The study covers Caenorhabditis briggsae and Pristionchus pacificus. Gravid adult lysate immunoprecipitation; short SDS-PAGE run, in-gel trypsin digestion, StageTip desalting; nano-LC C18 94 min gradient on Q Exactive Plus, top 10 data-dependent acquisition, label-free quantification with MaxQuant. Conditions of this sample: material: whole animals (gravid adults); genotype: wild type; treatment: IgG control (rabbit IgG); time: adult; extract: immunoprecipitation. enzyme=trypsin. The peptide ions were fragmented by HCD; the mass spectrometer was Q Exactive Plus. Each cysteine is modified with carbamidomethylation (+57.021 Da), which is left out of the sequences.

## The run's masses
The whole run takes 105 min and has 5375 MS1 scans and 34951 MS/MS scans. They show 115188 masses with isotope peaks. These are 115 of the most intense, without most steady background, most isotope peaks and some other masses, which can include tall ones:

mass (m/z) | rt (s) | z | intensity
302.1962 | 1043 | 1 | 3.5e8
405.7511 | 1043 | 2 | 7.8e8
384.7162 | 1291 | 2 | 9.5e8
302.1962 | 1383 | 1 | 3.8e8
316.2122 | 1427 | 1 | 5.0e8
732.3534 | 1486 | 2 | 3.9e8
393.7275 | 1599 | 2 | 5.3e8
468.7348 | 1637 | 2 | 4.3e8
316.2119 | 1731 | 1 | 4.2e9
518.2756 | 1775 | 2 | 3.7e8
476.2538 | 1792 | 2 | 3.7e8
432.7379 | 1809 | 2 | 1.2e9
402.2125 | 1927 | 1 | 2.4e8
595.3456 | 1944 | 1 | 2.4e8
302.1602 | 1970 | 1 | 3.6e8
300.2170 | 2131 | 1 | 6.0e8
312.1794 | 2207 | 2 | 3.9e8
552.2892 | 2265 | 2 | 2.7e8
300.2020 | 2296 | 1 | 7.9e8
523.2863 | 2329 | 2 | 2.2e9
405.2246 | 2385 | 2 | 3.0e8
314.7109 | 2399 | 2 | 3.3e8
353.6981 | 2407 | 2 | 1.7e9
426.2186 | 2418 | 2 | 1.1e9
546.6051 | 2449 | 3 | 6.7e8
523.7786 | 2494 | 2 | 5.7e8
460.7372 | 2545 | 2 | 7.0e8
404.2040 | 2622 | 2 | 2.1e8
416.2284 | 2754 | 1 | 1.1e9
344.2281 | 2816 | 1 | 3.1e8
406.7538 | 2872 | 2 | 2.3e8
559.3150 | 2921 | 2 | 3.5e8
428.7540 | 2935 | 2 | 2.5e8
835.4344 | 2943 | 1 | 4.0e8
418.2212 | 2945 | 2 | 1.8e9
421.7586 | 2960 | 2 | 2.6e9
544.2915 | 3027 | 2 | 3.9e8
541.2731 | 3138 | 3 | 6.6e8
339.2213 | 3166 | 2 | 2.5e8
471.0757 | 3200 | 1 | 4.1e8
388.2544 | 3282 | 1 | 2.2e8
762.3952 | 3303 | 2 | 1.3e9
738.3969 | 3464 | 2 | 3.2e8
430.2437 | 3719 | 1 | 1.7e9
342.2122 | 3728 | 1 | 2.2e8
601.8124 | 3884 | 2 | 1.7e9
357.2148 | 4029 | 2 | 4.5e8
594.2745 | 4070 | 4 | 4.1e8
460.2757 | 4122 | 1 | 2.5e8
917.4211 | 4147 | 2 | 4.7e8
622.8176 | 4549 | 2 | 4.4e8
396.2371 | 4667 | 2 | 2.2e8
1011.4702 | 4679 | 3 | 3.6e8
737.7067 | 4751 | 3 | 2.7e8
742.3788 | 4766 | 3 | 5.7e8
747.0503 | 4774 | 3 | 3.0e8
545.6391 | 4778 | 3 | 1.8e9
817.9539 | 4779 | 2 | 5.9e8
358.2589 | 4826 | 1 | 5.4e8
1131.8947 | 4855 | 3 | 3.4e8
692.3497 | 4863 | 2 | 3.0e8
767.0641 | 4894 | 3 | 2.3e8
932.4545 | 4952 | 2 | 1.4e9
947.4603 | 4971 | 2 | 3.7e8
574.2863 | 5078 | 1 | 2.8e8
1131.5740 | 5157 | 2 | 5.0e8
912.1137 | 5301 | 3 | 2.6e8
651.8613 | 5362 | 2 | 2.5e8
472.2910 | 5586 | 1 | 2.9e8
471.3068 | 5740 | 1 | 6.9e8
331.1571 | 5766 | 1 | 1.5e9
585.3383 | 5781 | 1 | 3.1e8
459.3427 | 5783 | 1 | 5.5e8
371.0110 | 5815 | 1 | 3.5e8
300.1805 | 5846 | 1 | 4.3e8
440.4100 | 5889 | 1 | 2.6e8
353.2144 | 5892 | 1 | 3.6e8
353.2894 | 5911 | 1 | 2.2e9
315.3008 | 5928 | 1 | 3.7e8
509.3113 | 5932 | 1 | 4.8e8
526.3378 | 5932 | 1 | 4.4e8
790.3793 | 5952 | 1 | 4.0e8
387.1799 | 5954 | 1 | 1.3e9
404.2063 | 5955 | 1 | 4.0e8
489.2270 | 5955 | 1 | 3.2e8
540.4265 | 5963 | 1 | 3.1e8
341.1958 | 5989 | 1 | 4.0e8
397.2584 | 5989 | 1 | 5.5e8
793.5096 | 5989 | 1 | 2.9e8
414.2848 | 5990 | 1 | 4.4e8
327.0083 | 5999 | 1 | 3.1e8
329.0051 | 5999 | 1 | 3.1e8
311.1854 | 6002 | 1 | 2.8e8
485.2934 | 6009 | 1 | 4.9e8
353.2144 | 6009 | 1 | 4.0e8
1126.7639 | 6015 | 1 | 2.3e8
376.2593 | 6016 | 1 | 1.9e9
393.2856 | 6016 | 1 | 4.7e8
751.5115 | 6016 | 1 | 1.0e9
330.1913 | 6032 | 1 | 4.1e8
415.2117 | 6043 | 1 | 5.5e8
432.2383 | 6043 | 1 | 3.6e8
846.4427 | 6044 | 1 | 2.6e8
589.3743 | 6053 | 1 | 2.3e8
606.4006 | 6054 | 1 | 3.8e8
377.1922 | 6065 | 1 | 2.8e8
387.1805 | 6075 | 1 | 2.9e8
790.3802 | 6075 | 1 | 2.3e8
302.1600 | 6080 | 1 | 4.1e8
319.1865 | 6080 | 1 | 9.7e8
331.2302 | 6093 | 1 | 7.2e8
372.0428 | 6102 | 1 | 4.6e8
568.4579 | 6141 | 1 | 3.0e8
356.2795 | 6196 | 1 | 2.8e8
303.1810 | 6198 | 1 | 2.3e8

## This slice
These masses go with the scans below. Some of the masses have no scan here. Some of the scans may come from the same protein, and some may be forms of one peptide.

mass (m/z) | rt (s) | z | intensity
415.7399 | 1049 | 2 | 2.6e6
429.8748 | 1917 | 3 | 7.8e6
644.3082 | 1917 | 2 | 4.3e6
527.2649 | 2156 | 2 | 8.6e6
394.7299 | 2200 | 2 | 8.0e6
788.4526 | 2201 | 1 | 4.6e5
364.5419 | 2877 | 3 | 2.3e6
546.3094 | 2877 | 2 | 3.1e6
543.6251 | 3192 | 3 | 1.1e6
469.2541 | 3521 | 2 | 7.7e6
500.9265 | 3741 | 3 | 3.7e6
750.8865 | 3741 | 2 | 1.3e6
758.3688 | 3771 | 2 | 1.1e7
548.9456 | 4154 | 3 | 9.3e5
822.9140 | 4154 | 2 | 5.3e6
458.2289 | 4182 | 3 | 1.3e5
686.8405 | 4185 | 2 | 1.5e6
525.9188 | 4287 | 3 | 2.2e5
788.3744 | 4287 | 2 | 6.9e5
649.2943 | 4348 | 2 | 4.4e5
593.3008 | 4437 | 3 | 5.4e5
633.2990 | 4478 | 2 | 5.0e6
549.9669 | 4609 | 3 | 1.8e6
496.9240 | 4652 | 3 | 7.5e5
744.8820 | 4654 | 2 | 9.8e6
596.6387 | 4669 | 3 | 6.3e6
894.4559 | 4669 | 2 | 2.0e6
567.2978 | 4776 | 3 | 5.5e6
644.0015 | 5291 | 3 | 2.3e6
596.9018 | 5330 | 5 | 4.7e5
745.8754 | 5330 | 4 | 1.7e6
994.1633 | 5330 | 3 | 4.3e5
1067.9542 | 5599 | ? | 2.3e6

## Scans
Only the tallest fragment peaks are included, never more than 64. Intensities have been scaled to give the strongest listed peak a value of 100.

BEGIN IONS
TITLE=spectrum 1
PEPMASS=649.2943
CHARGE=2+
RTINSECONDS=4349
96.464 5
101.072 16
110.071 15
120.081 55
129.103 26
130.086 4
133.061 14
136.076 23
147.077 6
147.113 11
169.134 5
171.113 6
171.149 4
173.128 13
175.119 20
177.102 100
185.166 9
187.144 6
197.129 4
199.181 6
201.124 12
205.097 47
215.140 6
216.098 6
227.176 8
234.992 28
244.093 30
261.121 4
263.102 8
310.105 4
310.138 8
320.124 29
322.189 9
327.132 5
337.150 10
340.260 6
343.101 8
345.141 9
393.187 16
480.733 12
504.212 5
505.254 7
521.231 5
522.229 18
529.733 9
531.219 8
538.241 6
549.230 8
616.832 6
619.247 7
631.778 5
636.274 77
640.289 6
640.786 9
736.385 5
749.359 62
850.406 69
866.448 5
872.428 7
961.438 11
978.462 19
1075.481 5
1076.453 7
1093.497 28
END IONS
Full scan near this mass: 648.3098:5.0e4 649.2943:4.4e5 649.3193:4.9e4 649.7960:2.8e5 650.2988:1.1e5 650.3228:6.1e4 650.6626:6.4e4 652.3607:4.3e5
Interpretation: GFDQTINEW[Dioxidation]R (confidence 90%)
Source protein: Unc-54 (WBGene00117763, A0A2A6B7G8, Pristionchus pacificus)
Peaks accounted for: y1 at 175.12, y2 at 393.19, y3 at 522.23, y4 at 636.27, y5 at 749.36, y6 at 850.41, y7 at 978.46, y8 at 1093.50, b2 at 205.10, b3 at 320.12, b5 at 549.23, y4-NH3 at 619.25, y7-NH3 at 961.44, y7-H2O²⁺ at 480.73, y8-H2O at 1075.48, y8-H2O²⁺ at 538.24, b5-H2O at 531.22, a2 at 177.10, precursor-H2O²⁺ at 640.29, precursor-NH3²⁺ at 640.79, int TI-CO at 187.14, int TI-H2O at 197.13, int TI at 215.14, int DQ-CO at 216.10, int DQ at 244.09, int FD at 263.10, int DQT-H2O at 327.13, int DQT at 345.14, imm. Q at 101.07, imm. F at 120.08

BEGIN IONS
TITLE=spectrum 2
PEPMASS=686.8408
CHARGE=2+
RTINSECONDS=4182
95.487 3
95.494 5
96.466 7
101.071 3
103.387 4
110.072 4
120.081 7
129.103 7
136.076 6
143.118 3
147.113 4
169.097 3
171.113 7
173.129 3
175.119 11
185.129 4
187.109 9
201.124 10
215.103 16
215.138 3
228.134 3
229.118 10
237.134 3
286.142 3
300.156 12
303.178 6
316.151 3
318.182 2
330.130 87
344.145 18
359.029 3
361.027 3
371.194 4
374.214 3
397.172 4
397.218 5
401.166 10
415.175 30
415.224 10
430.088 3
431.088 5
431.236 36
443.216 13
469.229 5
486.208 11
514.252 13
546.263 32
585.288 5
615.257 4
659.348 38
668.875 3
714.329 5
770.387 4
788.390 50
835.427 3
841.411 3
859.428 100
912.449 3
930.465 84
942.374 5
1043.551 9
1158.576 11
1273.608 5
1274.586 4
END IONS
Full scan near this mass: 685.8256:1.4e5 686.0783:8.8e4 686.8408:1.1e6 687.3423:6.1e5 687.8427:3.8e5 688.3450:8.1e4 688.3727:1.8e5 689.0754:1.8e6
Interpretation: VDDLAAELDGAQR (confidence 99%)
Source protein: Unc-54 (WBGene00117763, A0A2A6B7G8, Pristionchus pacificus)
Peaks accounted for: y1 at 175.12, y2 at 303.18, y3 at 374.21, y4 at 431.24, y5 at 546.26, y6 at 659.35, y7 at 788.39, y8 at 859.43, y9 at 930.47, y10 at 1043.55, y11 at 1158.58, y12 at 1273.61, b2 at 215.10, b3 at 330.13, b4 at 443.22, b5 at 514.25, b6 at 585.29, b7 at 714.33, y7-H2O at 770.39, y8-H2O at 841.41, y9-H2O at 912.45, a2 at 187.11, int LA at 185.13, int DL-CO at 201.12, int DL at 229.12, int LDG at 286.14, int DLA at 300.16, int DDL at 344.15, int DLAA at 371.19, imm. Q at 101.07

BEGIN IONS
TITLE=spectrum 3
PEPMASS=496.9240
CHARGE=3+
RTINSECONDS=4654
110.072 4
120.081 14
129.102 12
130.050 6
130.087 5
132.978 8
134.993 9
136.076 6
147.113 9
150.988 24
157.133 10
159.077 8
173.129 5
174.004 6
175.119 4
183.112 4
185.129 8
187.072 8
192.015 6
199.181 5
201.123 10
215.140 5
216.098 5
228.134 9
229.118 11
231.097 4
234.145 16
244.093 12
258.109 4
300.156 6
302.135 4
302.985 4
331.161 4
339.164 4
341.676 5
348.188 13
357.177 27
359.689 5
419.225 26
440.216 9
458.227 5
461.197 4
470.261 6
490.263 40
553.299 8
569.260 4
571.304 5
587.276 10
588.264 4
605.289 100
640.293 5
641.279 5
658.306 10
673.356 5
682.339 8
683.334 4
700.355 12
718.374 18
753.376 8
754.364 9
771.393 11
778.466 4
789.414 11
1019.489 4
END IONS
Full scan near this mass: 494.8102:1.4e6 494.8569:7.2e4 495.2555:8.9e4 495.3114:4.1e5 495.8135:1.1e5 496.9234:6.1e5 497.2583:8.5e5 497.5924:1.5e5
Interpretation: INELTEALDAANSK (confidence 99%)
Source protein: Unc-54 (WBGene00117763, A0A2A6B7G8, Pristionchus pacificus)
Peaks accounted for: y1 at 147.11, y2 at 234.15, y3 at 348.19, y4 at 419.23, y5 at 490.26, y6 at 605.29, y7 at 718.37, y7²⁺ at 359.69, y8 at 789.41, b2 at 228.13, b3 at 357.18, b4 at 470.26, b5 at 571.30, b6 at 700.36, b7 at 771.39, y1-H2O at 129.10, y1-NH3 at 130.09, y3-NH3 at 331.16, y6-H2O at 587.28, y6-NH3 at 588.26, b3-H2O at 339.16, b5-H2O at 553.30, b6-H2O at 682.34, b7-H2O at 753.38, b7-NH3 at 754.36, int AL-CO at 157.13, int DA-CO at 159.08, int AL at 185.13, int DA at 187.07, int LD-CO at 201.12, int LT at 215.14, int NE-CO at 216.10, int LD at 229.12, int TE at 231.10, int NE at 244.09, int DAA at 258.11, int ALD at 300.16, int TEA at 302.14, int NELT at 458.23

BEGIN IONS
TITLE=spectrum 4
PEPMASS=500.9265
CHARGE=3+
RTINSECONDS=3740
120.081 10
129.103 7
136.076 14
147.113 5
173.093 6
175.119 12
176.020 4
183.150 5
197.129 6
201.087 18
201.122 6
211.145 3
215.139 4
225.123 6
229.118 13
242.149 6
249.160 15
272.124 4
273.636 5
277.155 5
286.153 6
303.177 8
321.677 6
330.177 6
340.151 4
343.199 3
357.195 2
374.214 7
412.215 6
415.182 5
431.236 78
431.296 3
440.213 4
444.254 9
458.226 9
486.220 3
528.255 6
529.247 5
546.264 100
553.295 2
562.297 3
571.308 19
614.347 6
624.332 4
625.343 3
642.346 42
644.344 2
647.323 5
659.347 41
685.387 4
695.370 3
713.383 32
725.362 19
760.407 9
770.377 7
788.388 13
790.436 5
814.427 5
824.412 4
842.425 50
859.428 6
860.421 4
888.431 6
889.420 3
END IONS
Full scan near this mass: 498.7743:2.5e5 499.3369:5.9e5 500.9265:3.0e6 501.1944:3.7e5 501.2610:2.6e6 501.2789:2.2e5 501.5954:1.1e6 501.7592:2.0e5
Relative to scan 2, the neutral mass is about 128.09 Da heavier. The peaks in common include scan 2's y1, y2, y3, y4, y5, y6, y7 and y8. Shifted by that mass: scan 2's b2 to 343.20 (b3 here), b3 to 458.23 (b4 here), b4 to 571.31 (b5 here), b5 to 642.35 (b6 here), b6 to 713.38 (b7 here).
Interpretation: KVDDLAAELDGAQR (confidence 99%)
Source protein: Unc-54 (WBGene00117763, A0A2A6B7G8, Pristionchus pacificus)
Peaks accounted for: y1 at 175.12, y2 at 303.18, y3 at 374.21, y4 at 431.24, y5 at 546.26, y5²⁺ at 273.64, y6 at 659.35, y6²⁺ at 330.18, y7 at 788.39, y8 at 859.43, b3 at 343.20, b4 at 458.23, b5 at 571.31, b6 at 642.35, b6²⁺ at 321.68, b7 at 713.38, b7²⁺ at 357.20, b8 at 842.43, y5-H2O at 528.26, y7-H2O at 770.38, b2-NH3 at 211.15, b4-H2O at 440.21, b5-H2O at 553.30, b5-H2O²⁺ at 277.16, b6-H2O at 624.33, b7-H2O at 695.37, b8-H2O at 824.41, a6 at 614.35, a7 at 685.39, a8 at 814.43, int AE-CO at 173.09, int AE at 201.09, int DL-CO at 201.12, int DL at 229.12, int AAE at 272.12, int DDLA at 415.18

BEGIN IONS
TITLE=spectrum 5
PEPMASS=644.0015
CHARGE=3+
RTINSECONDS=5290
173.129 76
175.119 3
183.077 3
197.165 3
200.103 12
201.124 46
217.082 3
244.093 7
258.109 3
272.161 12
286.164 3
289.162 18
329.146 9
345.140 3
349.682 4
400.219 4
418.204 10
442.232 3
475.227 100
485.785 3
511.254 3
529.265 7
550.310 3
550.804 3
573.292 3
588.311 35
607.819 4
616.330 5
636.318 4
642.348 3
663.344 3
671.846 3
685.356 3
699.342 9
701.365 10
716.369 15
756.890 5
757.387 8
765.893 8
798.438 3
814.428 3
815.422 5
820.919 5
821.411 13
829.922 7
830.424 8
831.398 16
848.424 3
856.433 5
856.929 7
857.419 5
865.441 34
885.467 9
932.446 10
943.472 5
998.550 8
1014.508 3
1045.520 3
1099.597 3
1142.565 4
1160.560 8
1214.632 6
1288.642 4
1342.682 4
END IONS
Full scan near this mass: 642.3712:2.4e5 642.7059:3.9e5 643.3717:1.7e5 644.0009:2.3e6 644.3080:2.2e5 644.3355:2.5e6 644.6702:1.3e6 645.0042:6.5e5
Interpretation: SLAQEIKDLTDQLGEGGR (confidence 99%)
Source protein: Unc-54 (WBGene00117763, A0A2A6B7G8, Pristionchus pacificus)
Peaks accounted for: y1 at 175.12, y3 at 289.16, y4 at 418.20, y5 at 475.23, y6 at 588.31, y7 at 716.37, y8 at 831.40, y9 at 932.45, y10 at 1045.52, y11 at 1160.56, y12 at 1288.64, y13²⁺ at 701.37, y14²⁺ at 765.89, y15²⁺ at 829.92, y16²⁺ at 865.44, b2 at 201.12, b3 at 272.16, b4 at 400.22, b5 at 529.27, b6 at 642.35, b8 at 885.47, b9 at 998.55, b10 at 1099.60, b10²⁺ at 550.31, b11 at 1214.63, b11²⁺ at 607.82, b12 at 1342.68, b12²⁺ at 671.85, b14²⁺ at 756.89, b15²⁺ at 821.41, y7-NH3 at 699.34, y7-H2O²⁺ at 349.68, y12-NH3²⁺ at 636.32, y14-NH3²⁺ at 757.39, y15-H2O²⁺ at 820.92, y16-H2O²⁺ at 856.43, y16-NH3²⁺ at 856.93, b5-H2O at 511.25, a2 at 173.13, int AQ at 200.10, int TD at 217.08, int DQ at 244.09, int QE at 258.11, int AQE at 329.15, int TDQ at 345.14, int LAQE at 442.23, y15²⁺ M+1 at 830.42

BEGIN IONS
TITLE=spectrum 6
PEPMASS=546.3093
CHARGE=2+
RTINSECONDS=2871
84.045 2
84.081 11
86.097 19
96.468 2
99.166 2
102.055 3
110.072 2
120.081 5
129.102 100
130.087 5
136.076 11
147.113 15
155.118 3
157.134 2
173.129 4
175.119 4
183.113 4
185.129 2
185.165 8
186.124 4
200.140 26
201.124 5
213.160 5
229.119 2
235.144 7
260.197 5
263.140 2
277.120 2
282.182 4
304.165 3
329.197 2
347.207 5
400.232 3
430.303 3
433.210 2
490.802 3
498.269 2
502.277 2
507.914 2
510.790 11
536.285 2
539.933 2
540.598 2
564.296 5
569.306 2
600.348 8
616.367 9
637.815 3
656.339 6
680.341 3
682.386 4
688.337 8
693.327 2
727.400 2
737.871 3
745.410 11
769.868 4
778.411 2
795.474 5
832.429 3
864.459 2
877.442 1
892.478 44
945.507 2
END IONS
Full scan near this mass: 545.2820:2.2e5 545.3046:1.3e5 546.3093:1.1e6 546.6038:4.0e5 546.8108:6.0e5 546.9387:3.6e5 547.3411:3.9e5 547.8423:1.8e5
Interpretation: AKFEGEGLIK (confidence 99%)
Source protein: Unc-54 (WBGene00117763, A0A2A6B7G8, Pristionchus pacificus)
Peaks accounted for: y1 at 147.11, y2 at 260.20, y4 at 430.30, y6 at 616.37, y7 at 745.41, y8 at 892.48, y9²⁺ at 510.79, b2 at 200.14, b3 at 347.21, b9 at 945.51, y1-H2O at 129.10, y1-NH3 at 130.09, y7-H2O at 727.40, y9-NH3²⁺ at 502.28, b2-NH3 at 183.11, b3-H2O at 329.20, imm. E-H2O at 84.05, imm. K-NH3 at 84.08, imm. L/I at 86.10, imm. E at 102.06, imm. F at 120.08

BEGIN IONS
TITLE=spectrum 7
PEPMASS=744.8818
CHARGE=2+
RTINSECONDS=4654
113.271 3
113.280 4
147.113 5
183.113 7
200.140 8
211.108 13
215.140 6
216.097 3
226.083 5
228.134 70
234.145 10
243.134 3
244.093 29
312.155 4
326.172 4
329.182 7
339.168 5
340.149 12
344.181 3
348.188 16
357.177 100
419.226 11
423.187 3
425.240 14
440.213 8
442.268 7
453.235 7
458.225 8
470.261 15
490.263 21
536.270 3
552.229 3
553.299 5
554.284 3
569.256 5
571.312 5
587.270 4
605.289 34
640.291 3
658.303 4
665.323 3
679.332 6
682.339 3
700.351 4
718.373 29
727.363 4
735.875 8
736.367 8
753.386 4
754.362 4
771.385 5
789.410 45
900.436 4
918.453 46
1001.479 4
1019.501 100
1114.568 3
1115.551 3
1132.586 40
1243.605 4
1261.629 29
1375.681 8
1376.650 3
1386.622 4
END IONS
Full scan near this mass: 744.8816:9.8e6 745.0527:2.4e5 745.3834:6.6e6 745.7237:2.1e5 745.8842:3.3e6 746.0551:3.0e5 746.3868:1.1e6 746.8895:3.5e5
Same neutral mass as scan 3, in a different charge state and at about the same time. The peaks in common include scan 3's y1, y2, y3, y4, y5, y6, y7 and y8.
Interpretation: INELTEALDAANSK (confidence 99%)
Source protein: Unc-54 (WBGene00117763, A0A2A6B7G8, Pristionchus pacificus)
Peaks accounted for: y1 at 147.11, y2 at 234.15, y3 at 348.19, y4 at 419.23, y5 at 490.26, y6 at 605.29, y7 at 718.37, y8 at 789.41, y9 at 918.45, y10 at 1019.50, y11 at 1132.59, y12 at 1261.63, y13 at 1375.68, b2 at 228.13, b3 at 357.18, b4 at 470.26, b5 at 571.31, b6 at 700.35, b7 at 771.39, y9-H2O at 900.44, y11-H2O at 1114.57, y11-NH3 at 1115.55, y13-H2O²⁺ at 679.33, b2-NH3 at 211.11, b3-H2O at 339.17, b3-NH3 at 340.15, b4-NH3 at 453.24, b5-H2O at 553.30, b5-NH3 at 554.28, b6-H2O at 682.34, b7-NH3 at 754.36, a2 at 200.14, a3 at 329.18, a4 at 442.27, precursor-H2O²⁺ at 735.88, precursor-NH3²⁺ at 736.37, int LT at 215.14, int NE-CO at 216.10, int NE-H2O at 226.08, int EL at 243.13, int NE at 244.09, int ELT-H2O at 326.17, int ELT at 344.18, int NELT at 458.23

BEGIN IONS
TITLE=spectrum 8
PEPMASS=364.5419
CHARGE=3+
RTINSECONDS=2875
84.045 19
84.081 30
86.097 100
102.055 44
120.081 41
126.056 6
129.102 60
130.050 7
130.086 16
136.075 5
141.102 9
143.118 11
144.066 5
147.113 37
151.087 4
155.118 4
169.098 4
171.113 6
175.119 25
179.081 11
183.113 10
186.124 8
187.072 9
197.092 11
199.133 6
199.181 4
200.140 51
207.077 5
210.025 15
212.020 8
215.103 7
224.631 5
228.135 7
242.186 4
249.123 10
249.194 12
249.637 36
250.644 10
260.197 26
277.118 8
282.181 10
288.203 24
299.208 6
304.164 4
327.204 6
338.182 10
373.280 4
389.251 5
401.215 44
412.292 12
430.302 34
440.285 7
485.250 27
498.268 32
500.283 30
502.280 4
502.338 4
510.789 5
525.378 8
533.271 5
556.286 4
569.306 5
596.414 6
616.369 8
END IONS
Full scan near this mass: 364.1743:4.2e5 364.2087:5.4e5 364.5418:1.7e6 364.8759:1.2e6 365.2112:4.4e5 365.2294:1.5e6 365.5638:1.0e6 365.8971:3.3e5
The same neutral mass as scan 6, at another charge and at about the same time. Recurring here: that scan's b2, y1, y2, y4, y6 and y9²⁺.
Interpretation: AKFEGEGLIK (confidence 99%)
Source protein: Unc-54 (WBGene00117763, A0A2A6B7G8, Pristionchus pacificus)
Peaks accounted for: y1 at 147.11, y2 at 260.20, y3 at 373.28, y4 at 430.30, y6 at 616.37, y9²⁺ at 510.79, b2 at 200.14, b5 at 533.27, y1-H2O at 129.10, y1-NH3 at 130.09, y2-H2O at 242.19, y4-H2O at 412.29, y9-NH3²⁺ at 502.28, b2-NH3 at 183.11, imm. E-H2O at 84.05, imm. K-NH3 at 84.08, imm. L/I at 86.10, imm. E at 102.06, imm. F at 120.08

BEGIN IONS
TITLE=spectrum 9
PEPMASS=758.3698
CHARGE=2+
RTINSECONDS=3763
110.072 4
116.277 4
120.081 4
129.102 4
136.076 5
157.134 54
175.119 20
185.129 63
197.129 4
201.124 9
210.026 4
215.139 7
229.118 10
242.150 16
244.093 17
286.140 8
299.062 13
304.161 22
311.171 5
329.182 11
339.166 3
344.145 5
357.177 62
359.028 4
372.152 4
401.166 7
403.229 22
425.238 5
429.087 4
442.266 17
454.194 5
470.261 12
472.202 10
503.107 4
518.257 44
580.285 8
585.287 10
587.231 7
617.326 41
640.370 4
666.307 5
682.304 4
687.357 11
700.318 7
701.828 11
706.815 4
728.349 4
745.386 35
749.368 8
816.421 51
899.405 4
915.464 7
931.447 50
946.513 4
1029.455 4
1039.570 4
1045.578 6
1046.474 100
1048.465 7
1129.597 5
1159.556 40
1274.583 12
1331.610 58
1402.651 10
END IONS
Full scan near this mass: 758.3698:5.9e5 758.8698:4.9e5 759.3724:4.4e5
Interpretation: LAGDLDDAQVDVER (confidence 99%)
Source protein: Unc-54 (WBGene00117763, A0A2A6B7G8, Pristionchus pacificus)
Peaks accounted for: y1 at 175.12, y2 at 304.16, y3 at 403.23, y4 at 518.26, y5 at 617.33, y6 at 745.39, y7 at 816.42, y8 at 931.45, y9 at 1046.47, y10 at 1159.56, y10²⁺ at 580.29, y11 at 1274.58, y12 at 1331.61, y12²⁺ at 666.31, y13 at 1402.65, y13²⁺ at 701.83, b2 at 185.13, b3 at 242.15, b4 at 357.18, b5 at 470.26, b6 at 585.29, b7 at 700.32, b9 at 899.41, y9-NH3 at 1029.46, b4-H2O at 339.17, b7-H2O at 682.30, a2 at 157.13, a4 at 329.18, a5 at 442.27, precursor-H2O²⁺ at 749.37, int DL-CO at 201.12, int DL at 229.12, int AGD at 244.09, int GDL at 286.14, int DLD at 344.15, int GDLD at 401.17

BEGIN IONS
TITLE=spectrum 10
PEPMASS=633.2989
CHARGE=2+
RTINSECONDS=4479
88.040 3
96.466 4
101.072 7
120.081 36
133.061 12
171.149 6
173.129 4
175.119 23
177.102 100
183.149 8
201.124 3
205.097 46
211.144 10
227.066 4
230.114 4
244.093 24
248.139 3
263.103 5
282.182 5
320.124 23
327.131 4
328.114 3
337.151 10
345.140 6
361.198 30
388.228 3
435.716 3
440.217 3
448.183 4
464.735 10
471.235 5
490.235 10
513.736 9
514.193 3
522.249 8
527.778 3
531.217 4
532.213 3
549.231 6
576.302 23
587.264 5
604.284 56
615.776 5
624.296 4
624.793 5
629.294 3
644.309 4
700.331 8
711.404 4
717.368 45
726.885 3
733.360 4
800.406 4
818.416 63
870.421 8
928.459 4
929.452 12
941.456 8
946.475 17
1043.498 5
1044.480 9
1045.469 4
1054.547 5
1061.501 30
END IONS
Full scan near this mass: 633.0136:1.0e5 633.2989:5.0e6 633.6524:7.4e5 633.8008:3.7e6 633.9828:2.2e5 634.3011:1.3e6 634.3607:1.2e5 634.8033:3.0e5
Against scan 1, the neutral mass is about 31.99 Da lighter. Recurring here: that scan's b2, b3, b5 and y1. Shifted by that mass: that scan's y2 to 361.20, y4 to 604.28, y5 to 717.37, y6 to 818.42, y7 to 946.48.
Interpretation: GFDQTINEWR (confidence 99%)
Source protein: Unc-54 (WBGene00117763, A0A2A6B7G8, Pristionchus pacificus)
Peaks accounted for: y1 at 175.12, y2 at 361.20, y4 at 604.28, y5 at 717.37, y6 at 818.42, y7 at 946.48, y8 at 1061.50, b2 at 205.10, b3 at 320.12, b4 at 448.18, b5 at 549.23, y6-H2O at 800.41, y7-H2O at 928.46, y7-NH3 at 929.45, y7-H2O²⁺ at 464.74, y8-H2O at 1043.50, y8-NH3 at 1044.48, y8-H2O²⁺ at 522.25, b5-H2O at 531.22, b6-H2O at 644.31, a2 at 177.10, precursor-H2O²⁺ at 624.30, int QT at 230.11, int DQ at 244.09, int FD at 263.10, int DQT-H2O at 327.13, int DQT at 345.14, imm. D at 88.04, imm. Q at 101.07, imm. F at 120.08, precursor-H2O²⁺ M+1 at 624.79

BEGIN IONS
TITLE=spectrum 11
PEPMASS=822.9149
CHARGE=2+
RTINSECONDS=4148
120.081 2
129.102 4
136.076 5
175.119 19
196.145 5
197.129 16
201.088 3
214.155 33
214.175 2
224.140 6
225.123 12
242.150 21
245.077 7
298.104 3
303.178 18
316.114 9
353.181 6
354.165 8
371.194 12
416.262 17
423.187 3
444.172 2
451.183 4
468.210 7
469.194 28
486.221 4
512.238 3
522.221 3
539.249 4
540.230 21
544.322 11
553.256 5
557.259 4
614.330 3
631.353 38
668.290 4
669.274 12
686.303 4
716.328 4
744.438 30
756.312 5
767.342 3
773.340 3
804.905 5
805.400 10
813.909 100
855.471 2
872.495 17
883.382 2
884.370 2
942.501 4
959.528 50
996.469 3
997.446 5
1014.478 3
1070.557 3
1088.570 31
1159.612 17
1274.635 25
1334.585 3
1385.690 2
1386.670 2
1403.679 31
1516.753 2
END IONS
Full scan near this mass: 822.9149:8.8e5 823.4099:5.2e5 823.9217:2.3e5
Interpretation: QLEDAESQLSQLQR (confidence 99%)
Source protein: Unc-54 (WBGene00117763, A0A2A6B7G8, Pristionchus pacificus)
Peaks accounted for: y1 at 175.12, y2 at 303.18, y3 at 416.26, y4 at 544.32, y5 at 631.35, y6 at 744.44, y7 at 872.50, y8 at 959.53, y9 at 1088.57, y10 at 1159.61, y11 at 1274.64, y12 at 1403.68, y13 at 1516.75, b2 at 242.15, b3 at 371.19, b4 at 486.22, b5 at 557.26, b6 at 686.30, b7 at 773.34, b9 at 1014.48, y5-NH3 at 614.33, y7-NH3 at 855.47, y8-NH3 at 942.50, y9-H2O at 1070.56, b2-H2O at 224.14, b2-NH3 at 225.12, b3-H2O at 353.18, b3-NH3 at 354.17, b4-H2O at 468.21, b4-NH3 at 469.19, b5-H2O at 539.25, b5-NH3 at 540.23, b6-H2O at 668.29, b6-NH3 at 669.27, b7-NH3 at 756.31, b8-H2O at 883.38, b8-NH3 at 884.37, b9-H2O at 996.47, b9-NH3 at 997.45, a2 at 214.16, precursor-H2O²⁺ at 813.91, int AE at 201.09, int ED at 245.08, int EDA-H2O at 298.10, int EDA at 316.11

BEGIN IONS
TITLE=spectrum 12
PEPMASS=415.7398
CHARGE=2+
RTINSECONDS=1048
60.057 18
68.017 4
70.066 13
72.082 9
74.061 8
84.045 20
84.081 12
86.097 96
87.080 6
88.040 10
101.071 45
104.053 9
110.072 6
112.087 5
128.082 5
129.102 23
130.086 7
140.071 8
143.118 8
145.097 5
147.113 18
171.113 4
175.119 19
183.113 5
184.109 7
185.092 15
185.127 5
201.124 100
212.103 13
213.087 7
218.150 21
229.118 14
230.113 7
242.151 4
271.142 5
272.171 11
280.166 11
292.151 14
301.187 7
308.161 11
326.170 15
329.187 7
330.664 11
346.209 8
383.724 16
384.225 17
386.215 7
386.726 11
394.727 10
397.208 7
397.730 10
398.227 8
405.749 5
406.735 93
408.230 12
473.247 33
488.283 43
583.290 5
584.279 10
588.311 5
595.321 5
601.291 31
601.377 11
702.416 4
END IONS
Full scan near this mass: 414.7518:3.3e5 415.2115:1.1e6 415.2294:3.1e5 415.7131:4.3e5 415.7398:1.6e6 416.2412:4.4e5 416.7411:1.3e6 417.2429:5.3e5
Interpretation: QTLAAQAK (confidence 95%)
Source protein: Unc-54 (WBGene00117763, A0A2A6B7G8, Pristionchus pacificus)
Peaks accounted for: y1 at 147.11, y2 at 218.15, y3 at 346.21, y5 at 488.28, y6²⁺ at 301.19, y7 at 702.42, b2 at 230.11, y1-H2O at 129.10, y1-NH3 at 130.09, y2-NH3 at 201.12, b2-H2O at 212.10, b2-NH3 at 213.09, b3-NH3 at 326.17, b4-NH3 at 397.21, b6-H2O at 595.32, a1 at 101.07, precursor-H2O²⁺ at 406.74, int LA at 185.13, int AAQ at 271.14, int LAAQ at 384.23, imm. T at 74.06, imm. Q-NH3 at 84.05, imm. K-NH3 at 84.08, imm. L/I at 86.10

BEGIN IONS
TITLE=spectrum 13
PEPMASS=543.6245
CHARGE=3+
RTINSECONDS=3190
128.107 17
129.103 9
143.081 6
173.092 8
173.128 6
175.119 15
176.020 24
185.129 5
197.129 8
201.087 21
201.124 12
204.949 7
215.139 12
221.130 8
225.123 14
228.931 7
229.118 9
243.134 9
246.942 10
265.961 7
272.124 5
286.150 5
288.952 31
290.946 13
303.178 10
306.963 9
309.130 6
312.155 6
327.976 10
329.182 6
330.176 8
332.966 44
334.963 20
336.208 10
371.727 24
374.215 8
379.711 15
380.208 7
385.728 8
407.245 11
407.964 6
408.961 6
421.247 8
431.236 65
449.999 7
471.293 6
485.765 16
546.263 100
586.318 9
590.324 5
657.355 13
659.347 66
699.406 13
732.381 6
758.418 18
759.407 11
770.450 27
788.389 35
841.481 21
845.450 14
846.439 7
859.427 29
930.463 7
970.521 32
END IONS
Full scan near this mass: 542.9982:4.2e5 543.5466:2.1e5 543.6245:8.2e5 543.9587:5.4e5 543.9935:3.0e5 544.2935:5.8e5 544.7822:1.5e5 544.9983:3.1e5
Compared with scan 4, the neutral mass is about 128.09 Da heavier. Recurring here: scan 4's y2, y3, y4, y5, y6, y6²⁺, y7 and y8. Shifted by that mass, divided by the ion's charge: that scan's b3 to 471.29 (b4 here), b4 to 586.32 (b5 here), b5 to 699.41 (b6 here), b6²⁺ to 385.73 (b7²⁺ here), b7 to 841.48 (b8 here).
Interpretation: KKVDDLAAELDGAQR (confidence 99%)
Source protein: Unc-54 (WBGene00117763, A0A2A6B7G8, Pristionchus pacificus)
Peaks accounted for: y1 at 175.12, y2 at 303.18, y3 at 374.22, y4 at 431.24, y5 at 546.26, y6 at 659.35, y6²⁺ at 330.18, y7 at 788.39, y8 at 859.43, y9 at 930.46, b2²⁺ at 129.10, b4 at 471.29, b5 at 586.32, b6 at 699.41, b7²⁺ at 385.73, b8 at 841.48, b8²⁺ at 421.25, b9 at 970.52, b9²⁺ at 485.77, y2-NH3 at 286.15, int AA at 143.08, int AE-CO at 173.09, int LA at 185.13, int AE at 201.09, int DL-CO at 201.12, int EL-CO at 215.14, int EL-H2O at 225.12, int DL at 229.12, int EL at 243.13, int AAE at 272.12

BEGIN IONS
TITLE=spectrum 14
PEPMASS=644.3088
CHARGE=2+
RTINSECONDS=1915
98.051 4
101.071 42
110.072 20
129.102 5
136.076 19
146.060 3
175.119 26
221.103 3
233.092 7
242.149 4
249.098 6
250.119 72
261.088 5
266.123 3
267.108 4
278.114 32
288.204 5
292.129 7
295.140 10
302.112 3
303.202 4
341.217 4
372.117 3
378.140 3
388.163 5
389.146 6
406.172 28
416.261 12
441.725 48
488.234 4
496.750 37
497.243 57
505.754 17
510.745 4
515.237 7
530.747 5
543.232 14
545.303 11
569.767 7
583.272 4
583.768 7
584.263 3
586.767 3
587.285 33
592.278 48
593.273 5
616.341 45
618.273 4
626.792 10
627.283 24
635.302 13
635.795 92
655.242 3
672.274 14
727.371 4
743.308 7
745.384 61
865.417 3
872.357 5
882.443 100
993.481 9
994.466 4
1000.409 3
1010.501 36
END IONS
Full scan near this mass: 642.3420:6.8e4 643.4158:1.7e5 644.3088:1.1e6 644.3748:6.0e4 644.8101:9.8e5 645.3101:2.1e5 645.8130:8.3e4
Interpretation: NYQHEAEQLR (confidence 99%)
Source protein: Unc-54 (WBGene00117763, A0A2A6B7G8, Pristionchus pacificus)
Peaks accounted for: y1 at 175.12, y2 at 288.20, y3 at 416.26, y4 at 545.30, y5 at 616.34, y6 at 745.38, y7 at 882.44, y7²⁺ at 441.73, y8 at 1010.50, y8²⁺ at 505.75, y9²⁺ at 587.29, b2 at 278.11, b3 at 406.17, b4 at 543.23, b5 at 672.27, b6 at 743.31, b7 at 872.36, b8 at 1000.41, y6-H2O at 727.37, y7-NH3 at 865.42, y8-NH3 at 993.48, y8-H2O²⁺ at 496.75, y8-NH3²⁺ at 497.24, b2-NH3 at 261.09, b3-H2O at 388.16, b3-NH3 at 389.15, b5-NH3 at 655.24, a2 at 250.12, a4 at 515.24, precursor-H2O²⁺ at 635.30, precursor-NH3²⁺ at 635.80, int QL at 242.15, int HE-H2O at 249.10, int QH at 266.12, int HE at 267.11, int YQ at 292.13, imm. Q at 101.07, imm. H at 110.07, imm. Y at 136.08

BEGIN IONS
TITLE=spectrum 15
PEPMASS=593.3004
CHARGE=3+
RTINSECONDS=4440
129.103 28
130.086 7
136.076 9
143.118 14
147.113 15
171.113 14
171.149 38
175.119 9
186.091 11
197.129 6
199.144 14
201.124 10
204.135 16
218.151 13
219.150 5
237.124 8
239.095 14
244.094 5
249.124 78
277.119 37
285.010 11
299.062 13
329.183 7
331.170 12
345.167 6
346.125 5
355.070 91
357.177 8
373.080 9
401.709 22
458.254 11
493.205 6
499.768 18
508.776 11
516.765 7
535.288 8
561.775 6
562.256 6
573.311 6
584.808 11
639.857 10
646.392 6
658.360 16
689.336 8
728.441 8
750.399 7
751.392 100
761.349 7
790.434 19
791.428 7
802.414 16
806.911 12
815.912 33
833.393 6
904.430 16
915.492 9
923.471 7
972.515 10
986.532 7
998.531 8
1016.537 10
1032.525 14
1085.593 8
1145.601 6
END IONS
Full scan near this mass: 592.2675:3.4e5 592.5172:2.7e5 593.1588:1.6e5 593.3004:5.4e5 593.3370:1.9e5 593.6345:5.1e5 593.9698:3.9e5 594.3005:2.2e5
Interpretation: FEGEGLIKADELEEAK (confidence 99%)
Source protein: Unc-54 (WBGene00117763, A0A2A6B7G8, Pristionchus pacificus)
Peaks accounted for: y1 at 147.11, y2 at 218.15, y7 at 833.39, y8 at 904.43, y9 at 1032.53, y9²⁺ at 516.77, y10 at 1145.60, y10²⁺ at 573.31, y12²⁺ at 658.36, y14²⁺ at 751.39, y15²⁺ at 815.91, b2 at 277.12, y1-H2O at 129.10, y1-NH3 at 130.09, y2-NH3 at 201.12, y3-H2O at 329.18, y15-H2O²⁺ at 806.91, a2 at 249.12, int GEG at 244.09, int GEGL at 357.18

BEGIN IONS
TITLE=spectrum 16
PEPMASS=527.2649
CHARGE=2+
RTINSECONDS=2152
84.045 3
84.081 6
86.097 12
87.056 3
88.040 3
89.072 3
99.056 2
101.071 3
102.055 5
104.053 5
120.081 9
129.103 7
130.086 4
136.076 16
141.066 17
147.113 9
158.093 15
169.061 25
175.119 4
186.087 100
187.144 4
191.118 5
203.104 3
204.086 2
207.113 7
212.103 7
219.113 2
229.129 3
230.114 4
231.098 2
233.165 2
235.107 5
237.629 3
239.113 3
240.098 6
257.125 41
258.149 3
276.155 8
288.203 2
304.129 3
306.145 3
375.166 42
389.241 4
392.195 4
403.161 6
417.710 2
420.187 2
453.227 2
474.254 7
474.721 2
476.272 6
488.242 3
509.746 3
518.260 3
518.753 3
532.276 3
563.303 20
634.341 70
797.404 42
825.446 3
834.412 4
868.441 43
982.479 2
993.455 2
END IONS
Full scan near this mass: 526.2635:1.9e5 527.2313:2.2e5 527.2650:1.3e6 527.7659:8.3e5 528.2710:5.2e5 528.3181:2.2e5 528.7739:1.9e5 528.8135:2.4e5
Interpretation: ANAYASSLEK (confidence 99%)
Source protein: Unc-54 (WBGene00117763, A0A2A6B7G8, Pristionchus pacificus)
Peaks accounted for: y1 at 147.11, y2 at 276.16, y3 at 389.24, y4 at 476.27, y5 at 563.30, y6 at 634.34, y7 at 797.40, y8 at 868.44, y9 at 982.48, b2 at 186.09, b3 at 257.13, b4 at 420.19, y1-H2O at 129.10, y1-NH3 at 130.09, b2-NH3 at 169.06, b3-H2O at 239.11, b3-NH3 at 240.10, b4-NH3 at 403.16, a2 at 158.09, a3 at 229.13, a4 at 392.20, precursor-H2O²⁺ at 518.26, precursor-NH3²⁺ at 518.75, int AY-CO at 207.11, int AY at 235.11, int AYA at 306.15, imm. E-H2O at 84.05, imm. K-NH3 at 84.08, imm. L/I at 86.10, imm. N at 87.06, imm. E at 102.06, imm. Y at 136.08

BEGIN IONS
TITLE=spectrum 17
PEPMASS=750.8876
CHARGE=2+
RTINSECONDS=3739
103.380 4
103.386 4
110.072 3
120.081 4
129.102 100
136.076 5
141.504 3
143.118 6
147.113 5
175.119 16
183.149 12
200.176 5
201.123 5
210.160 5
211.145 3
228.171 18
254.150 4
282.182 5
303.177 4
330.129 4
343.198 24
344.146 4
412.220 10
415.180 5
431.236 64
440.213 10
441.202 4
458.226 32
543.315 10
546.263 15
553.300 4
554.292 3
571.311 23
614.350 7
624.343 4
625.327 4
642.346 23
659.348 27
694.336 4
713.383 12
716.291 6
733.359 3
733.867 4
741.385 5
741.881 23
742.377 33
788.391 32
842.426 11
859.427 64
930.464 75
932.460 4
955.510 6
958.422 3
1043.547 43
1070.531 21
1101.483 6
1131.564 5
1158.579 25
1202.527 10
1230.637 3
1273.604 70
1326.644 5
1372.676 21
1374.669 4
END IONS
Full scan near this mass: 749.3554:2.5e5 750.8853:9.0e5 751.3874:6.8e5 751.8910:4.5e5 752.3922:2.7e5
Same neutral mass as scan 4, at another charge and at about the same time. Recurring here: scan 4's b8, y1, y2, y4, y5, y6, y7 and y8.
Interpretation: KVDDLAAELDGAQR (confidence 99%)
Source protein: Unc-54 (WBGene00117763, A0A2A6B7G8, Pristionchus pacificus)
Peaks accounted for: y1 at 175.12, y2 at 303.18, y4 at 431.24, y5 at 546.26, y6 at 659.35, y7 at 788.39, y8 at 859.43, y9 at 930.46, y10 at 1043.55, y11 at 1158.58, y12 at 1273.60, y13 at 1372.68, b2 at 228.17, b3 at 343.20, b4 at 458.23, b5 at 571.31, b6 at 642.35, b7 at 713.38, b8 at 842.43, b9 at 955.51, b10 at 1070.53, b13 at 1326.64, b2-H2O at 210.16, b2-NH3 at 211.15, b4-H2O at 440.21, b4-NH3 at 441.20, b5-H2O at 553.30, a2 at 200.18, a5 at 543.32, a6 at 614.35, precursor-H2O²⁺ at 741.88, precursor-NH3²⁺ at 742.38, int VDD at 330.13, int DDL at 344.15, int DDLA at 415.18

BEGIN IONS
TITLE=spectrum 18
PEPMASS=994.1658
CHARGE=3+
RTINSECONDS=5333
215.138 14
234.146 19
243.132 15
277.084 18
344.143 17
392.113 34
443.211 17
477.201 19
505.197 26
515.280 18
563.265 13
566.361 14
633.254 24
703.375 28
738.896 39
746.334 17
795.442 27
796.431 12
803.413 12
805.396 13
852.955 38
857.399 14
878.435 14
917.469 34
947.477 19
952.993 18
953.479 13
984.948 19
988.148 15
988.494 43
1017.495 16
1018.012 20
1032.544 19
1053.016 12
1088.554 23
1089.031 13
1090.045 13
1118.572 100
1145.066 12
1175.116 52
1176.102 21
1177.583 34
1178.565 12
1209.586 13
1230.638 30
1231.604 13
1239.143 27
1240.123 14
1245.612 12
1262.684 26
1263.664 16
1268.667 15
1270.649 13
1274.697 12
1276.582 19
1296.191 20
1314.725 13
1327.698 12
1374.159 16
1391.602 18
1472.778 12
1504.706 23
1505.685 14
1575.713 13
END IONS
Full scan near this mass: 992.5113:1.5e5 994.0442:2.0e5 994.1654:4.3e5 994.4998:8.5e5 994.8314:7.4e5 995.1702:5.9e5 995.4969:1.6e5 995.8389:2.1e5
Interpretation: RLEIEKEELQHALDEAEAALEAEESK (confidence 90%)
Source protein: Unc-54 (WBGene00117763, A0A2A6B7G8, Pristionchus pacificus)
Peaks accounted for: y2 at 234.15, y5 at 563.27, y7 at 805.40, y9 at 947.48, y12 at 1276.58, y13 at 1391.60, y14 at 1504.71, y15 at 1575.71, b10 at 1268.67, b11²⁺ at 703.38, b12²⁺ at 738.90, b13²⁺ at 795.44, b14²⁺ at 852.96, b15²⁺ at 917.47, b16²⁺ at 952.99, b17²⁺ at 1017.50, b18²⁺ at 1053.02, b19²⁺ at 1088.55, b24²⁺ at 1374.16, precursor-H2O³⁺ at 988.15, precursor-NH3³⁺ at 988.49, int LEAE at 443.21

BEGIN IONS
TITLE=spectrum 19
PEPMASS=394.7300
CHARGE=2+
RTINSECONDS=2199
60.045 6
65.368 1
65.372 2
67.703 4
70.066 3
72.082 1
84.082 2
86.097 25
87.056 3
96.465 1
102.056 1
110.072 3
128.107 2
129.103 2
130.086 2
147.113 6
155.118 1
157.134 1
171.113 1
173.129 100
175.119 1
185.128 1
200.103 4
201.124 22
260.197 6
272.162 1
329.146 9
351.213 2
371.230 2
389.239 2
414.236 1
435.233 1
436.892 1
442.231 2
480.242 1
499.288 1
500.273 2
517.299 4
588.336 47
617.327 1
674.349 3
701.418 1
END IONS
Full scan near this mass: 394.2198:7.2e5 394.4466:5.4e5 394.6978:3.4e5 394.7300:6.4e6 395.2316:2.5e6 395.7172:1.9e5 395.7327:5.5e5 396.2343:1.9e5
Interpretation: SLAQEIK (confidence 99%)
Source protein: Unc-54 (WBGene00117763, A0A2A6B7G8, Pristionchus pacificus)
Peaks accounted for: y1 at 147.11, y2 at 260.20, y3 at 389.24, y4 at 517.30, y5 at 588.34, y6 at 701.42, y6²⁺ at 351.21, b2 at 201.12, b3 at 272.16, y1-H2O at 129.10, y1-NH3 at 130.09, y3-H2O at 371.23, y4-H2O at 499.29, y4-NH3 at 500.27, a1 at 60.05, a2 at 173.13, int LA-CO at 157.13, int LA at 185.13, int AQ at 200.10, int AQE at 329.15, int LAQE at 442.23, imm. K-NH3 at 84.08, imm. L/I at 86.10, imm. E at 102.06

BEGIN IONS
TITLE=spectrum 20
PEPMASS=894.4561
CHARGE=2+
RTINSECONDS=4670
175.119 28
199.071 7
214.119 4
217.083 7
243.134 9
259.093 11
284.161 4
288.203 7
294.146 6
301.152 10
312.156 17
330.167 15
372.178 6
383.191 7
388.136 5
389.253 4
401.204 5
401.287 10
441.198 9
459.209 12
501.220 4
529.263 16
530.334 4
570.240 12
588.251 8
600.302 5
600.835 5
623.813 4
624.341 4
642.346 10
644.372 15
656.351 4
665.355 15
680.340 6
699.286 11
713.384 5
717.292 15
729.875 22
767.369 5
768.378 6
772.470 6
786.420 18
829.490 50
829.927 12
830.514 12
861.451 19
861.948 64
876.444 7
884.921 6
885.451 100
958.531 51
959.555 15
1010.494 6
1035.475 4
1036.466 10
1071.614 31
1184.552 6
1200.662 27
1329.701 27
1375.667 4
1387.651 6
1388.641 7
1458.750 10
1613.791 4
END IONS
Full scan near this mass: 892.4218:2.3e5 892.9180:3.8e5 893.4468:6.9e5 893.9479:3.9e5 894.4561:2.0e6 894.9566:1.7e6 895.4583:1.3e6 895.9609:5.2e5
Interpretation: ESLEEEIEGKNEILR (confidence 99%)
Source protein: Unc-54 (WBGene00117763, A0A2A6B7G8, Pristionchus pacificus)
Peaks accounted for: y1 at 175.12, y2 at 288.20, y3 at 401.29, y4 at 530.33, y5 at 644.37, y6 at 772.47, y7 at 829.49, y8 at 958.53, y9 at 1071.61, y10 at 1200.66, y10²⁺ at 600.84, y11 at 1329.70, y11²⁺ at 665.36, y12 at 1458.75, y12²⁺ at 729.88, y13²⁺ at 786.42, y14²⁺ at 829.93, b2 at 217.08, b3 at 330.17, b4 at 459.21, b5 at 588.25, b6 at 717.29, b14 at 1613.79, y11-H2O²⁺ at 656.35, b2-H2O at 199.07, b3-H2O at 312.16, b4-H2O at 441.20, b5-H2O at 570.24, b6-H2O at 699.29, precursor-H2O²⁺ at 885.45, int LE at 243.13, int EE at 259.09, int LEE at 372.18, int EEE at 388.14, int LEEE at 501.22

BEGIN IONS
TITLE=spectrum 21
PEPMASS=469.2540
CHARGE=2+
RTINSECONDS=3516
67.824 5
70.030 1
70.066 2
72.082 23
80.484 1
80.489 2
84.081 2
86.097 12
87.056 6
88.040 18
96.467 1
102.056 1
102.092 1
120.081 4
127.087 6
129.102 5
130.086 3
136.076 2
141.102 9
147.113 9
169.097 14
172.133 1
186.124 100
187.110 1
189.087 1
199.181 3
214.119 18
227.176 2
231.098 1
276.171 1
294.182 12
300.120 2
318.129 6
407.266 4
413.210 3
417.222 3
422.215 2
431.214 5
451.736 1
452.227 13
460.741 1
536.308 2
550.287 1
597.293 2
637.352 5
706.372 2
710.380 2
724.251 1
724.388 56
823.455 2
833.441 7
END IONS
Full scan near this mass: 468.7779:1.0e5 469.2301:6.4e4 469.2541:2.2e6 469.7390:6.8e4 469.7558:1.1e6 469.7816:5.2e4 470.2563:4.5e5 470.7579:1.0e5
Interpretation: NVSTELFK (confidence 99%)
Source protein: Unc-54 (WBGene00117763, A0A2A6B7G8, Pristionchus pacificus)
Peaks accounted for: y1 at 147.11, y2 at 294.18, y3 at 407.27, y4 at 536.31, y5 at 637.35, y6 at 724.39, y7 at 823.46, b2 at 214.12, y1-H2O at 129.10, y1-NH3 at 130.09, y2-H2O at 276.17, y6-H2O at 706.37, a1 at 87.06, a2 at 186.12, precursor-NH3²⁺ at 460.74, int VS-H2O at 169.10, int VS at 187.11, int ST at 189.09, int TE at 231.10, int STE-H2O at 300.12, int STE at 318.13, int STEL at 431.21, imm. V at 72.08, imm. K-NH3 at 84.08, imm. L/I at 86.10, imm. E at 102.06, imm. F at 120.08

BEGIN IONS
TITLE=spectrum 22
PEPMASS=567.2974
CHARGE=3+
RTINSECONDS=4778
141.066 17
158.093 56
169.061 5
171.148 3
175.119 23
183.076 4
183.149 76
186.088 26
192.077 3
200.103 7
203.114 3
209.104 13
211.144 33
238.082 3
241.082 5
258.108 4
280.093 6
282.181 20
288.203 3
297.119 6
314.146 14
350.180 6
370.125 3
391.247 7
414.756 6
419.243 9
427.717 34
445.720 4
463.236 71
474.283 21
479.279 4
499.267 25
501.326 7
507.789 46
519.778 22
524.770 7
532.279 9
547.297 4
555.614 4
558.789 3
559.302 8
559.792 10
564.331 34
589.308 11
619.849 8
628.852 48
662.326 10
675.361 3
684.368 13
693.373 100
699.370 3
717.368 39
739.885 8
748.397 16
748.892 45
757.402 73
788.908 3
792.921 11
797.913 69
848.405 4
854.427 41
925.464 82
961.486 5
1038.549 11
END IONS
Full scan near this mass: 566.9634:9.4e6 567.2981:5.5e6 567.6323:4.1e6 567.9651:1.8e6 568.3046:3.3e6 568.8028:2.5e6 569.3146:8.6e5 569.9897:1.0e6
Interpretation: NAQEELGEVVEGLRR via the M+1 peak (confidence 99%)
Source protein: Unc-54 (WBGene00117763, A0A2A6B7G8, Pristionchus pacificus)
Peaks accounted for: y1 at 175.12, y4 at 501.33, y7²⁺ at 414.76, y8²⁺ at 479.28, y9²⁺ at 507.79, y10²⁺ at 564.33, y11²⁺ at 628.85, y12²⁺ at 693.37, y13²⁺ at 757.40, y14²⁺ at 792.92, b2 at 186.09, b3 at 314.15, y11-H2O²⁺ at 619.85, y12-H2O²⁺ at 684.37, y13-H2O²⁺ at 748.40, y13-NH3²⁺ at 748.89, b2-NH3 at 169.06, b3-NH3 at 297.12, a2 at 158.09, int AQ at 200.10, int QE at 258.11

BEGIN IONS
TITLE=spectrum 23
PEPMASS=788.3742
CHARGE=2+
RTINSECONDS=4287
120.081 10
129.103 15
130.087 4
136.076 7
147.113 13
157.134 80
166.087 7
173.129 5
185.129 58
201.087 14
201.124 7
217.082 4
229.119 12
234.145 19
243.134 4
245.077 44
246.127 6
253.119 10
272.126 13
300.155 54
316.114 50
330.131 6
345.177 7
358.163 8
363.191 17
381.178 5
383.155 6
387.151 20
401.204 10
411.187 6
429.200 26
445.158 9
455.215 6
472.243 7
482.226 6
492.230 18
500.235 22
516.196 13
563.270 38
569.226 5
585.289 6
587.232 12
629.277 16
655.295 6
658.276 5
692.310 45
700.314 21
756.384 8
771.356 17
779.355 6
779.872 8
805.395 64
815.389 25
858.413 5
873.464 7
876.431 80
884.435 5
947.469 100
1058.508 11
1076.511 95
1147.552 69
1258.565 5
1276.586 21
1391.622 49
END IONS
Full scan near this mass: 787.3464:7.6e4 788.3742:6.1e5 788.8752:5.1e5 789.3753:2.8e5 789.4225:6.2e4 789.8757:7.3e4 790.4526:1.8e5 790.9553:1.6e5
Against scan 18, the neutral mass is about 1404.74 Da lighter. The peaks in common include scan 18's y2, y5, y7, y9, y12 and y13.
Interpretation: ALDEAEAALEAEESK (confidence 99%)
Source protein: Unc-54 (WBGene00117763, A0A2A6B7G8, Pristionchus pacificus)
Peaks accounted for: y1 at 147.11, y2 at 234.15, y3 at 363.19, y4 at 492.23, y5 at 563.27, y6 at 692.31, y7 at 805.40, y8 at 876.43, y9 at 947.47, y10 at 1076.51, y11 at 1147.55, y12 at 1276.59, y13 at 1391.62, b2 at 185.13, b3 at 300.16, b4 at 429.20, b5 at 500.24, b6 at 629.28, b7 at 700.31, b8 at 771.36, b9 at 884.44, y1-H2O at 129.10, y1-NH3 at 130.09, y3-H2O at 345.18, y8-H2O at 858.41, y10-H2O at 1058.51, y12-H2O at 1258.57, b4-H2O at 411.19, b5-H2O at 482.23, a2 at 157.13, a4 at 401.20, a5 at 472.24, int EA at 201.09, int LD-CO at 201.12, int ES at 217.08, int LD at 229.12, int LE at 243.13, int DE at 245.08, int AEA at 272.13, int DEA at 316.11, int EAE at 330.13, int LDE at 358.16, int DEAE at 445.16

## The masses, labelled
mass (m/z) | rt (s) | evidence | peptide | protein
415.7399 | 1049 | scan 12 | QTLAAQAK | Unc-54 (A0A2A6B7G8)
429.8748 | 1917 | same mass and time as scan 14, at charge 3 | NYQHEAEQLR | Unc-54 (A0A2A6B7G8)
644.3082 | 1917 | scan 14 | NYQHEAEQLR | Unc-54 (A0A2A6B7G8)
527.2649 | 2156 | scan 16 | ANAYASSLEK | Unc-54 (A0A2A6B7G8)
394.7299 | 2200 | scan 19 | SLAQEIK | Unc-54 (A0A2A6B7G8)
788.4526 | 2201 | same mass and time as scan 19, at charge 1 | SLAQEIK | Unc-54 (A0A2A6B7G8)
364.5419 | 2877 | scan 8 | AKFEGEGLIK | Unc-54 (A0A2A6B7G8)
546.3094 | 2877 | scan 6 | AKFEGEGLIK | Unc-54 (A0A2A6B7G8)
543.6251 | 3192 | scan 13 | KKVDDLAAELDGAQR | Unc-54 (A0A2A6B7G8)
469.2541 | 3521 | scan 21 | NVSTELFK | Unc-54 (A0A2A6B7G8)
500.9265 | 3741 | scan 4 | KVDDLAAELDGAQR | Unc-54 (A0A2A6B7G8)
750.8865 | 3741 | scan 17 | KVDDLAAELDGAQR | Unc-54 (A0A2A6B7G8)
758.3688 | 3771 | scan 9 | LAGDLDDAQVDVER | Unc-54 (A0A2A6B7G8)
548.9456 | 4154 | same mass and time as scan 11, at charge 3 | QLEDAESQLSQLQR | Unc-54 (A0A2A6B7G8)
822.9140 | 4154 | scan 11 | QLEDAESQLSQLQR | Unc-54 (A0A2A6B7G8)
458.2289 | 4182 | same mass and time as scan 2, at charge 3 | VDDLAAELDGAQR | Unc-54 (A0A2A6B7G8)
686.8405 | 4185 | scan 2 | VDDLAAELDGAQR | Unc-54 (A0A2A6B7G8)
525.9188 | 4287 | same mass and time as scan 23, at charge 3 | ALDEAEAALEAEESK | Unc-54 (A0A2A6B7G8)
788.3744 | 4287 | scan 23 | ALDEAEAALEAEESK | Unc-54 (A0A2A6B7G8)
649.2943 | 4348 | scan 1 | GFDQTINEW[Dioxidation]R | Unc-54 (A0A2A6B7G8)
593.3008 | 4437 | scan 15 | FEGEGLIKADELEEAK | Unc-54 (A0A2A6B7G8)
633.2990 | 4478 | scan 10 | GFDQTINEWR | Unc-54 (A0A2A6B7G8)
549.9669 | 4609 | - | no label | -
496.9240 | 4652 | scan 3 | INELTEALDAANSK | Unc-54 (A0A2A6B7G8)
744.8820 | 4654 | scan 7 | INELTEALDAANSK | Unc-54 (A0A2A6B7G8)
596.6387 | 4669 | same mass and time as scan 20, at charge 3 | ESLEEEIEGKNEILR | Unc-54 (A0A2A6B7G8)
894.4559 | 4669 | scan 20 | ESLEEEIEGKNEILR | Unc-54 (A0A2A6B7G8)
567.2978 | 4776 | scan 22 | NAQEELGEVVEGLRR via the M+1 peak | Unc-54 (A0A2A6B7G8)
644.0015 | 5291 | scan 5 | SLAQEIKDLTDQLGEGGR | Unc-54 (A0A2A6B7G8)
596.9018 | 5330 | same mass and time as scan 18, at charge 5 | RLEIEKEELQHALDEAEAALEAEESK | Unc-54 (A0A2A6B7G8)
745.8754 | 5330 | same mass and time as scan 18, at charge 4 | RLEIEKEELQHALDEAEAALEAEESK | Unc-54 (A0A2A6B7G8)
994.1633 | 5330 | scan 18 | RLEIEKEELQHALDEAEAALEAEESK | Unc-54 (A0A2A6B7G8)
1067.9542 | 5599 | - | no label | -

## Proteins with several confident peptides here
- Scans 1, 2, 3, 4, 5, 6, 7, 8, 9, 10, 11, 12, 13, 14, 15, 16, 17, 18, 19, 20, 21, 22 and 23: 19 peptides of Unc-54 (WBGene00117763, A0A2A6B7G8, Pristionchus pacificus). These scans cover residues 1309-1322, 1346-1378, 1392-1409, 1416-1429, 1440-1463, 1467-1491, 1495-1502, 1505-1519, 1523-1540 and 1551-1576 of its 1973 residues.